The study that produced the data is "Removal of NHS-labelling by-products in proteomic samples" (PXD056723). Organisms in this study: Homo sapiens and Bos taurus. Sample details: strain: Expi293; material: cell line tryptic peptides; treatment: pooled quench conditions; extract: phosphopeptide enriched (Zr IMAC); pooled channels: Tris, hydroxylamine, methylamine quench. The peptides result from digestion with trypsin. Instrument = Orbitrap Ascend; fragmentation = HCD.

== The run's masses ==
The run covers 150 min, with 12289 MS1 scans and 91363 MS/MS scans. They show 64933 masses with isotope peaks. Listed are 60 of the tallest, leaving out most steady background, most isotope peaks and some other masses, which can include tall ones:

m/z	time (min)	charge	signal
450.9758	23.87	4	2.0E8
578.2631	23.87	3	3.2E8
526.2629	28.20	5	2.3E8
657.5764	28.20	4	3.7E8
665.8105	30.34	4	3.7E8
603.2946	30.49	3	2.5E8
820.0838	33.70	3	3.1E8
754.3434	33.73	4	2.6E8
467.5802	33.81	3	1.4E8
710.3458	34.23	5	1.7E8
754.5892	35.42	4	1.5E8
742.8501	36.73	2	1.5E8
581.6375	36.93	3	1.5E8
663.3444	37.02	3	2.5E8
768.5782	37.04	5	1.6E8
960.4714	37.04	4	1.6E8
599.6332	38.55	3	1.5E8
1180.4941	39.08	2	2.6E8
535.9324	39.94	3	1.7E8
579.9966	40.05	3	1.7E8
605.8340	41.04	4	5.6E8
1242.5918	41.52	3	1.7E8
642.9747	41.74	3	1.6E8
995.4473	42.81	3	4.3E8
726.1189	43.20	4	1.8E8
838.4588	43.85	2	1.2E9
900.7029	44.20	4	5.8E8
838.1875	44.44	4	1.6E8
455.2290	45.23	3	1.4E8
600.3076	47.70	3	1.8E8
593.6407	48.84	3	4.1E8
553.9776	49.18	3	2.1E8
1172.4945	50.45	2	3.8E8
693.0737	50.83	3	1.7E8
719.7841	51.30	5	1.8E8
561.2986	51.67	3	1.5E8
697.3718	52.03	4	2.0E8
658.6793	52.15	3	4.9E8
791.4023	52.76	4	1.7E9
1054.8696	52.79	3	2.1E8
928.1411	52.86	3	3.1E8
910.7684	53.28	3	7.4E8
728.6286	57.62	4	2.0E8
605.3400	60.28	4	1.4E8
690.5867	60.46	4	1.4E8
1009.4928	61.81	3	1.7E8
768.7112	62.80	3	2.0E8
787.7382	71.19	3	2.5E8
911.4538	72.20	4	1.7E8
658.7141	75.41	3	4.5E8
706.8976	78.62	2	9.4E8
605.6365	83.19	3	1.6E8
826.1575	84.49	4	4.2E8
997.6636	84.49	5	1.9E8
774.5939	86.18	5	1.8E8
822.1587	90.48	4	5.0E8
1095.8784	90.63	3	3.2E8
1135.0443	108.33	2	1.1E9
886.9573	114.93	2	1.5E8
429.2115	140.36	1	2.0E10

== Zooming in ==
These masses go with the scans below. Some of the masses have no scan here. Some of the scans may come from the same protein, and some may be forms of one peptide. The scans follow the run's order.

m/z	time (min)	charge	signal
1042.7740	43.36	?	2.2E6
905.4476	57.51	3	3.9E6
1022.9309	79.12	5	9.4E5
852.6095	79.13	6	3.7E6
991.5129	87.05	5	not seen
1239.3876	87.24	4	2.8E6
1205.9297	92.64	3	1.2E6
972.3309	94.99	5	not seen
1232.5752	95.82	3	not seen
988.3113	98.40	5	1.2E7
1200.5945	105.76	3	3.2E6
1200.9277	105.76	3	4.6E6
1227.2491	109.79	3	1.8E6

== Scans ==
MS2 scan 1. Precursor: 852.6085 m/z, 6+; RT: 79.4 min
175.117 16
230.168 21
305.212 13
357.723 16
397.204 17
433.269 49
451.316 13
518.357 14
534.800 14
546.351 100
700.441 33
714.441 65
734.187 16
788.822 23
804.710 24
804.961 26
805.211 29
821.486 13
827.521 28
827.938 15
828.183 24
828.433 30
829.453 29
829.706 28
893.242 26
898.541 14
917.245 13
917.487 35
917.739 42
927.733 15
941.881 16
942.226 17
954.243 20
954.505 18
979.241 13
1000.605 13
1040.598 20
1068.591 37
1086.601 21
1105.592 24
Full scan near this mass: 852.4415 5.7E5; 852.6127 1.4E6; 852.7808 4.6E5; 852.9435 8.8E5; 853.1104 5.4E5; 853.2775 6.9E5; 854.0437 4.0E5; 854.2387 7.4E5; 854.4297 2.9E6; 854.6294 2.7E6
Fragment assignments: 175.117 is y1, 1000.605 is y6, 700.441 is y10+++, 821.486 is y13+++, 433.269 is b1, 546.351 is b2, 714.441 is b4, 827.521 is b5, 1086.601 is b8, 1068.591 is b8-H2O, 518.357 is a2, 397.204 is int. PALD, 305.212 is cleaved tag
Potential peptides: {"(tmtpro)-QLPALDGSLM(ox)GPES(ph)PPAQEEEAPVS(ph)PHK(tmtpro)K(tmtpro)PAPQK(tmtpro)R isolated at M+1": "65%", "(tmtpro)-QLPALDGS(ph)LM(ox)GPESPPAQEEEAPVS(ph)PHK(tmtpro)K(tmtpro)PAPQK(tmtpro)R isolated at M+1": "10%", "(tmtpro)-QLPALDGS(ph)LM(ox)GPES(ph)PPAQEEEAPVSPHK(tmtpro)K(tmtpro)PAPQK(tmtpro)R isolated at M+1": "5%"}
The doubt is over which residue is modified.

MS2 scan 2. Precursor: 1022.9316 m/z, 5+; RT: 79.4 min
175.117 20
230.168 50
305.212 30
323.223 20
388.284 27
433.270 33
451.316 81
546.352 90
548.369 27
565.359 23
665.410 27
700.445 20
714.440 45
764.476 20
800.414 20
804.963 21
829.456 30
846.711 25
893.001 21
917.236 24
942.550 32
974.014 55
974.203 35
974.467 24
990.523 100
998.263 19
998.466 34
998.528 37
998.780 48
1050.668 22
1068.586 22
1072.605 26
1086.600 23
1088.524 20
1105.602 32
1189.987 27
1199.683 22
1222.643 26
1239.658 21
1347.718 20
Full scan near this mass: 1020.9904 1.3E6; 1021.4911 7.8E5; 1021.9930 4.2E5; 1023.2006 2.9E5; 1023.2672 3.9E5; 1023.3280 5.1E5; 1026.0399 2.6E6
Fragment assignments: 175.117 is y1, 700.445 is y10+++, 974.203 is y17+++, 433.270 is b1, 546.352 is b2, 714.440 is b4, 942.550 is b6, 1086.600 is b8, 1199.683 is b9, 1068.586 is b8-H2O, 305.212 is cleaved tag
Potential peptides: {"(tmtpro)-QLPALDGSLM(ox)GPES(ph)PPAQEEEAPVS(ph)PHK(tmtpro)K(tmtpro)PAPQK(tmtpro)R isolated at M+1": "75%", "(tmtpro)-QLPALDGSLM(ox)GPES(ph)PPAQEEEAPVS(ph)PHK(tmtpro)K(tmtpro)PAPQ(deam)K(tmtpro)R": "5%"}
A deamidated peptide is hard to tell from a heavier isotope of the unmodified one.

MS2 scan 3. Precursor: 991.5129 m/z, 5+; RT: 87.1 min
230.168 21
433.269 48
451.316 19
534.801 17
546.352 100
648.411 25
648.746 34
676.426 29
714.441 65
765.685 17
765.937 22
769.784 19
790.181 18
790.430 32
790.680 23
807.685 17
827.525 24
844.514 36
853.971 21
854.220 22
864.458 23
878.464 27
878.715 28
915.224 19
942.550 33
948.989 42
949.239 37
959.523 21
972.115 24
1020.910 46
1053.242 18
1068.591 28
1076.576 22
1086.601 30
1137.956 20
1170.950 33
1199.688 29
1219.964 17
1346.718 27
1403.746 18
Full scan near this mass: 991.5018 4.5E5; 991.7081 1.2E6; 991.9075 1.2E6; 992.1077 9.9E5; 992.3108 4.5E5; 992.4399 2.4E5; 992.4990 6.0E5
Fragment assignments: 451.316 is y1, 676.426 is y3, 844.514 is y5, 972.115 is y9++, 648.411 is y9+++, 1053.242 is y20+++, 433.269 is b1, 546.352 is b2, 714.441 is b4, 827.525 is b5, 942.550 is b6, 1086.601 is b8, 1199.688 is b9, 1346.718 is b10, 1403.746 is b11, 1068.591 is b8-H2O, 648.746 is y9+++ M+1
Potential peptides: {"(tmtpro)-QLPALDGSLM(ox)GPES(ph)PPAQEEEAPVS(ph)PHK(tmtpro)K(tmtpro)PAPQK(tmtpro)": "90%"}

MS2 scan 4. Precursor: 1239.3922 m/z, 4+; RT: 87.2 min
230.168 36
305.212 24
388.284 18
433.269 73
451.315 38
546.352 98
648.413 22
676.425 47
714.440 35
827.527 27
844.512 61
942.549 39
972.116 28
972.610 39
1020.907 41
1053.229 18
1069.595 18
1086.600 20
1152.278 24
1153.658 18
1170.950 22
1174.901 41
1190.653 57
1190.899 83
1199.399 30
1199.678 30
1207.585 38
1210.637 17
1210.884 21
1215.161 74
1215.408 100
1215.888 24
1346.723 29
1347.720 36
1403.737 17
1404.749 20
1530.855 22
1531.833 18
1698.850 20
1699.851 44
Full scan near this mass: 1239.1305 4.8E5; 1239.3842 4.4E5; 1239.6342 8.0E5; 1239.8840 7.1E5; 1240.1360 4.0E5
Fragment assignments: 451.315 is y1, 676.425 is y3, 844.512 is y5, 972.116 is y9++, 648.413 is y9+++, 1153.658 is y12++, 1053.229 is y20+++, 433.269 is b1, 546.352 is b2, 714.440 is b4, 827.527 is b5, 942.549 is b6, 1086.600 is b8, 1199.678 is b9, 1346.723 is b10, 1403.737 is b11, 1698.850 is b14-H3PO4, 305.212 is cleaved tag, 972.610 is y9++ M+1, 1347.720 is b10 M+1, 1404.749 is b11 M+1, 1699.851 is b14-H3PO4 M+1
Potential peptides: {"(tmtpro)-QLPALDGSLM(ox)GPES(ph)PPAQEEEAPVS(ph)PHK(tmtpro)K(tmtpro)PAPQK(tmtpro) isolated at M+1": "80%", "(tmtpro)-QLPALDGSLM(ox)GPES(ph)PPAQ(deam)EEEAPVS(ph)PHK(tmtpro)K(tmtpro)PAPQK(tmtpro)": "10%"}
A deamidated peptide is hard to tell from a heavier isotope of the unmodified one.

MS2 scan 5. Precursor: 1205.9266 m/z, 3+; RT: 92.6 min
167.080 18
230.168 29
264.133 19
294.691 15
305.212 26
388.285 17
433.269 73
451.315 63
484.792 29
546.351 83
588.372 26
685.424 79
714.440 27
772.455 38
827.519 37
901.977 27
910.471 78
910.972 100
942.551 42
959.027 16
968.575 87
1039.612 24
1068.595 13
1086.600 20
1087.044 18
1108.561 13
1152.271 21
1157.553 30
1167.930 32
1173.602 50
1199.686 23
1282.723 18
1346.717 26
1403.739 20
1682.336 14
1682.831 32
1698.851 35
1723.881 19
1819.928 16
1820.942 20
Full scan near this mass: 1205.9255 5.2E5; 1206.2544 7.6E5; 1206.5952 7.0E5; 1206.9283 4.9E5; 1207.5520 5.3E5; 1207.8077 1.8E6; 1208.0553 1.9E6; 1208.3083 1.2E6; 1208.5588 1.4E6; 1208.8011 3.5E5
Against scan 3, this peptide measures about 1337.77 Da lighter. The peaks in common include that scan's b4, b5, b6, b8, b9, b10, b11 and y1.
Fragment assignments: 451.315 is y1, 588.372 is y2, 294.691 is y2++, 685.424 is y3, 772.455 is y4, 968.575 is y6, 484.792 is y6++, 1039.612 is y7, 1819.928 is y14, 910.471 is y14++, 433.269 is b1, 546.351 is b2, 714.440 is b4, 827.519 is b5, 942.551 is b6, 1086.600 is b8, 1199.686 is b9, 1346.717 is b10, 1403.739 is b11, 1068.595 is b8-H2O, 1282.723 is b10-CH4SO, 1698.851 is b14-H3PO4, 305.212 is cleaved tag, 910.972 is y14++ M+1, 1820.942 is y14 M+1
Potential peptides: {"(tmtpro)-QLPALDGSLM(ox)GPES(ph)PPAQEEEAPVSPHK(tmtpro)": "99%"}

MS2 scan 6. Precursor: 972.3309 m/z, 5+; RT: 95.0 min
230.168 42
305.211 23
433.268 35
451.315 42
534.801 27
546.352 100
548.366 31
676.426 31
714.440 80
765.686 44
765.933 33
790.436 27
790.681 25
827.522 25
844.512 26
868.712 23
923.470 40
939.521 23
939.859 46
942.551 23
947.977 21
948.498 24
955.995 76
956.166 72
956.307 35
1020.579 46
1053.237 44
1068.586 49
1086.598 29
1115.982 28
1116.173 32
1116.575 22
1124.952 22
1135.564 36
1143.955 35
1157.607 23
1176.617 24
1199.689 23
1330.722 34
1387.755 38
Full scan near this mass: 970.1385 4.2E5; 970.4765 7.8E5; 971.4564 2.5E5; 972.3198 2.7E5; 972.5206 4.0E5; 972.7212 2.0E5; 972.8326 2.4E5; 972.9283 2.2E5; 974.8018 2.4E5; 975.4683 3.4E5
Relative to scan 3, the neutral mass is about 95.91 Da lighter. Recurring here: scan 3's b5, b6, b8, b9, y1, y3, y5 and y20+++.
Fragment assignments: 451.315 is y1, 676.426 is y3, 844.512 is y5, 1053.237 is y20+++, 1157.607 is y23+++, 1176.617 is y24+++, 433.268 is b1, 546.352 is b2, 714.440 is b4, 827.522 is b5, 942.551 is b6, 1086.598 is b8, 1199.689 is b9, 1330.722 is b10, 1387.755 is b11, 1068.586 is b8-H2O, 305.211 is cleaved tag
Potential peptides: {"(tmtpro)-QLPALDGSLMGPESPPAQEEEAPVS(ph)PHK(tmtpro)K(tmtpro)PAPQK(tmtpro)": "55%", "(tmtpro)-QLPALDGSLMGPES(ph)PPAQEEEAPVSPHK(tmtpro)K(tmtpro)PAPQK(tmtpro)": "35%"}
The doubt is over which residue is modified.

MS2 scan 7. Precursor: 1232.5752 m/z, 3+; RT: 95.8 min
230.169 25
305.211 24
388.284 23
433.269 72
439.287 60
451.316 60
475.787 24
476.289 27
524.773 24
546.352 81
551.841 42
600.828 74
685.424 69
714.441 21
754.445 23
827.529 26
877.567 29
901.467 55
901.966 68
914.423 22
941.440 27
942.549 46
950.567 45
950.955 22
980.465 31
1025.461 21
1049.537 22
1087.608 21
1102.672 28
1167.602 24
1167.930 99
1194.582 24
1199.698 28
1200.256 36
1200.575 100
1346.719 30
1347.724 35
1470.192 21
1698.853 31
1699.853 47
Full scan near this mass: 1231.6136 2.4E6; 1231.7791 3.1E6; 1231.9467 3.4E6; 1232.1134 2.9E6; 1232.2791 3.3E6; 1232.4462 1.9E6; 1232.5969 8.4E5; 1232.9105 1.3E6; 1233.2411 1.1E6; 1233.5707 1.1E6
Against scan 5, this peptide measures about 79.95 Da heavier. The peaks in common include that scan's b1, b2, b4, b5, b6, b10, y1 and y3. Moved by the same mass, divided by the ion's charge: that scan's y6++ to 524.773.
Fragment assignments: 451.316 is y1, 685.424 is y3, 524.773 is y6++, 433.269 is b1, 546.352 is b2, 714.441 is b4, 827.529 is b5, 942.549 is b6, 1346.719 is b10, 754.445 is y4-H3PO4, 950.567 is y6-H3PO4, 475.787 is y6-H3PO4++, 901.467 is y14-H3PO4++, 941.440 is y14-H2O++, 1698.853 is b14-H3PO4, 305.211 is cleaved tag, 476.289 is y6-H3PO4++ M+1, 901.966 is y14-H3PO4++ M+1, 1347.724 is b10 M+1, 1699.853 is b14-H3PO4 M+1
Potential peptides: {"(tmtpro)-QLPALDGSLM(ox)GPES(ph)PPAQEEEAPVS(ph)PHK(tmtpro)": "90%"}

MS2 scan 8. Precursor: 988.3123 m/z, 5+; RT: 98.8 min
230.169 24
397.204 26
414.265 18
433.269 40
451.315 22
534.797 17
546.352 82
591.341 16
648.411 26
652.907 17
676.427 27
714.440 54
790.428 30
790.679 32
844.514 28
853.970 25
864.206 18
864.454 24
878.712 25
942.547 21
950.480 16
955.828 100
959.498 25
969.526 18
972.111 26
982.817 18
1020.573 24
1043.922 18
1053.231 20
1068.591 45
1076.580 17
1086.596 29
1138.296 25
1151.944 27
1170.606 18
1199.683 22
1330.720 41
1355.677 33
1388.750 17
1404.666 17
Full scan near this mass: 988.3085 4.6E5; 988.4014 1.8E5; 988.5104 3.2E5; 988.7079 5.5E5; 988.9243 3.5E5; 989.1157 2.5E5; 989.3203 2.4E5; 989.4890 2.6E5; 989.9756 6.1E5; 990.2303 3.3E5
Compared with scan 3, this peptide measures about 16.00 Da lighter. Shared peaks include that scan's b8, b9, y1, y3, y5, y9++, y9+++ and y20+++. Shifted by that mass: that scan's b10 to 1330.720.
Fragment assignments: 451.315 is y1, 676.427 is y3, 844.514 is y5, 972.111 is y9++, 648.411 is y9+++, 1053.231 is y20+++, 433.269 is b1, 546.352 is b2, 714.440 is b4, 942.547 is b6, 1086.596 is b8, 1199.683 is b9, 1330.720 is b10, 1068.591 is b8-H2O, 397.204 is int. PALD
Potential peptides: {"(tmtpro)-QLPALDGSLMGPES(ph)PPAQEEEAPVS(ph)PHK(tmtpro)K(tmtpro)PAPQK(tmtpro)": "90%"}

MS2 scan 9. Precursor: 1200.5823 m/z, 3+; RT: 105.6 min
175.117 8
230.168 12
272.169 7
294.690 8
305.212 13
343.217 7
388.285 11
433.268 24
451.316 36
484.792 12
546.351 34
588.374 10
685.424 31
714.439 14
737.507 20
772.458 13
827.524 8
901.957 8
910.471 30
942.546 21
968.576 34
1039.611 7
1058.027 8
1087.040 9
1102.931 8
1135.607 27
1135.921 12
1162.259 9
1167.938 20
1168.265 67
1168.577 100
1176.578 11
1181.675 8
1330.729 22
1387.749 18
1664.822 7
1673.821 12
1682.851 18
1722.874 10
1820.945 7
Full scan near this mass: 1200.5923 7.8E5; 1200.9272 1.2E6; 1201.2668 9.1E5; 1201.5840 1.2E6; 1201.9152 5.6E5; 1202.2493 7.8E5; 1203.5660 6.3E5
Against scan 5, the neutral mass is about 16.03 Da lighter. Shared peaks include that scan's y2, y2++, y3, y4, y6, y6++, y7 and y14++.
Fragment assignments: 451.316 is y1, 588.374 is y2, 294.690 is y2++, 685.424 is y3, 343.217 is y3++, 772.458 is y4, 968.576 is y6, 484.792 is y6++, 1039.611 is y7, 1722.874 is y13, 910.471 is y14++, 433.268 is b1, 546.351 is b2, 714.439 is b4, 827.524 is b5, 942.546 is b6, 1330.729 is b10, 1387.749 is b11, 901.957 is y14-NH3++, 1058.027 is y17-H3PO4++, 1181.675 is b9-H2O, 1682.851 is b14-H3PO4, 1167.938 is p-H3PO4+++, 305.212 is cleaved tag, 1168.265 is p-H3PO4+++ M+1
Potential peptides: {"(tmtpro)-QLPALDGSLMGPES(ph)PPAQEEEAPVSPHK(tmtpro)": "90%"}

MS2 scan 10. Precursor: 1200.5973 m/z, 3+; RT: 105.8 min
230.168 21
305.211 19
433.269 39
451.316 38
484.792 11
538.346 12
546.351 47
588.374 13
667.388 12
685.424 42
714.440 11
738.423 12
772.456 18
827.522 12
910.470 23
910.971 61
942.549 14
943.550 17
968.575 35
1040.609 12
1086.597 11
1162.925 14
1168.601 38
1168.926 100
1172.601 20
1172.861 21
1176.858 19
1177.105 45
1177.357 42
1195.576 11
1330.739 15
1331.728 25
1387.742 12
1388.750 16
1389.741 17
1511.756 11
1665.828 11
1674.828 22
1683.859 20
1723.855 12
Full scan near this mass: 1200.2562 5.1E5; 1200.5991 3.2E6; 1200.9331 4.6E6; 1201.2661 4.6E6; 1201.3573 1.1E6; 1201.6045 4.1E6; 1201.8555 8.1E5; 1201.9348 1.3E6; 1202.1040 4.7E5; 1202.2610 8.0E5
Same precursor as scan 9 and at about the same time. The peaks in common include that scan's b11, y1, y2, y3, y4, y6, y6++ and y14++.
Fragment assignments: 451.316 is y1, 588.374 is y2, 685.424 is y3, 772.456 is y4, 968.575 is y6, 484.792 is y6++, 910.470 is y14++, 433.269 is b1, 546.351 is b2, 714.440 is b4, 827.522 is b5, 942.549 is b6, 1086.597 is b8, 1387.742 is b11, 305.211 is cleaved tag, 1388.750 is b11 M+1
Potential peptides: {"(tmtpro)-QLPALDGSLMGPES(ph)PPAQEEEAPVSPHK(tmtpro)": "99%"}

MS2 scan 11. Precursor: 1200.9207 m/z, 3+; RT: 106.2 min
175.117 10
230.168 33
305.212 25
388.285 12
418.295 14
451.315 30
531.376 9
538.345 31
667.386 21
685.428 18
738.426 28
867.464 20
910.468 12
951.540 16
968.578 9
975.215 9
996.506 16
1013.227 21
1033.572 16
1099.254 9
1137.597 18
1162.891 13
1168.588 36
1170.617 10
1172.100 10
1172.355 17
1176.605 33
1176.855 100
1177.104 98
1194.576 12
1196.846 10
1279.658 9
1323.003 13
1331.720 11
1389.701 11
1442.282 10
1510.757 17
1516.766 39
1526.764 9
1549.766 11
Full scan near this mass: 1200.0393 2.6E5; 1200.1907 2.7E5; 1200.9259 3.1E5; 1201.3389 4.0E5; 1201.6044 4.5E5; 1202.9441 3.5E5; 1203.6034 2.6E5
Fragment assignments: 451.315 is y1, 685.428 is y3, 968.578 is y6, 910.468 is y14++, 1279.658 is b9, 951.540 is y6-NH3, 1194.576 is p-H2O+++, 305.212 is cleaved tag
Potential peptides: {"(tmtpro)-QLPALDGS(ph)LMGPESPPAQEEEAPVSPHK(tmtpro) isolated at M+1": "45%", "(tmtpro)-QLPALDGSLMGPES(ph)PPAQEEEAPVSPHK(tmtpro) isolated at M+1": "10%"}
The doubt is over which residue is modified.

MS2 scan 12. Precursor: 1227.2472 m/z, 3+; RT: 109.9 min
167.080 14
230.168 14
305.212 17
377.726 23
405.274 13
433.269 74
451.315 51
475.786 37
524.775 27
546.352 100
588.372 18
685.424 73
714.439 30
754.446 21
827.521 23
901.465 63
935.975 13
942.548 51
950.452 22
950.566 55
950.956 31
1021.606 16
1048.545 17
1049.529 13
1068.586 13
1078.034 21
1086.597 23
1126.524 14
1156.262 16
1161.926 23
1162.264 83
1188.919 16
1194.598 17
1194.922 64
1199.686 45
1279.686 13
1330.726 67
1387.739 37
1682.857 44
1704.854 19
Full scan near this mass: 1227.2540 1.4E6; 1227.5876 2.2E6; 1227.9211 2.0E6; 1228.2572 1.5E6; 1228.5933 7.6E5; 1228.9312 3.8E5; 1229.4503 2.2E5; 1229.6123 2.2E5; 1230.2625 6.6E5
Compared with scan 10, the neutral mass is about 79.95 Da heavier. Recurring here: scan 10's b4, b5, b6, b8, b11, y1, y2 and y3. Moved by the same mass, divided by the ion's charge: scan 10's y6 to 1048.545, y6++ to 524.775, y14++ to 950.452.
Fragment assignments: 451.315 is y1, 588.372 is y2, 685.424 is y3, 1048.545 is y6, 524.775 is y6++, 950.452 is y14++, 433.269 is b1, 546.352 is b2, 714.439 is b4, 827.521 is b5, 942.548 is b6, 1086.597 is b8, 1199.686 is b9, 1330.726 is b10, 1387.739 is b11, 754.446 is y4-H3PO4, 377.726 is y4-H3PO4++, 950.566 is y6-H3PO4, 475.786 is y6-H3PO4++, 1021.606 is y7-H3PO4, 1279.686 is y9-H3PO4, 901.465 is y14-H3PO4++, 1126.524 is y18-H3PO4++, 1068.586 is b8-H2O, 1682.857 is b14-H3PO4, 405.274 is a1, 305.212 is cleaved tag, 950.956 is y14++ M+1
Potential peptides: {"(tmtpro)-QLPALDGSLMGPES(ph)PPAQEEEAPVS(ph)PHK(tmtpro)": "99%"}

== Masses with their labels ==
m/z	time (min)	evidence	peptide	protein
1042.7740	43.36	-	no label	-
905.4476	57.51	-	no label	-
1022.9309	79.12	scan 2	(tmtpro)-QLPALDGSLM(ox)GPES(ph)PPAQEEEAPVS(ph)PHK(tmtpro)K(tmtpro)PAPQK(tmtpro)R isolated at M+1 (uncertain)	KRI1
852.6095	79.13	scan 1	(tmtpro)-QLPALDGSLM(ox)GPES(ph)PPAQEEEAPVS(ph)PHK(tmtpro)K(tmtpro)PAPQK(tmtpro)R isolated at M+1 (uncertain)	KRI1, if the peptide is right
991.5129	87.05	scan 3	(tmtpro)-QLPALDGSLM(ox)GPES(ph)PPAQEEEAPVS(ph)PHK(tmtpro)K(tmtpro)PAPQK(tmtpro)	KRI1
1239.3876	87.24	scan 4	(tmtpro)-QLPALDGSLM(ox)GPES(ph)PPAQEEEAPVS(ph)PHK(tmtpro)K(tmtpro)PAPQK(tmtpro) isolated at M+1 (uncertain)	KRI1
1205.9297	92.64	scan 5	(tmtpro)-QLPALDGSLM(ox)GPES(ph)PPAQEEEAPVSPHK(tmtpro)	KRI1
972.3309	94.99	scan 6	(tmtpro)-QLPALDGSLMGPESPPAQEEEAPVS(ph)PHK(tmtpro)K(tmtpro)PAPQK(tmtpro) (site uncertain)	KRI1
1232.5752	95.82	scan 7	(tmtpro)-QLPALDGSLM(ox)GPES(ph)PPAQEEEAPVS(ph)PHK(tmtpro)	KRI1
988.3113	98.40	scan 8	(tmtpro)-QLPALDGSLMGPES(ph)PPAQEEEAPVS(ph)PHK(tmtpro)K(tmtpro)PAPQK(tmtpro)	KRI1
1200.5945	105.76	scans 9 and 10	(tmtpro)-QLPALDGSLMGPES(ph)PPAQEEEAPVSPHK(tmtpro)	KRI1
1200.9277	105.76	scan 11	(tmtpro)-QLPALDGS(ph)LMGPESPPAQEEEAPVSPHK(tmtpro) isolated at M+1 (only a guess)	KRI1, if the peptide is right
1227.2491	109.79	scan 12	(tmtpro)-QLPALDGSLMGPES(ph)PPAQEEEAPVS(ph)PHK(tmtpro)	KRI1

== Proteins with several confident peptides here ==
- Scans 2, 3, 4, 5, 6, 7, 8, 9, 10 and 12: 3 peptides of Protein KRI1 homolog (KRI1, Q8N9T8). These scans cover residues 615-649 of its 703 residues. Scans 1 and 11 may belong here too.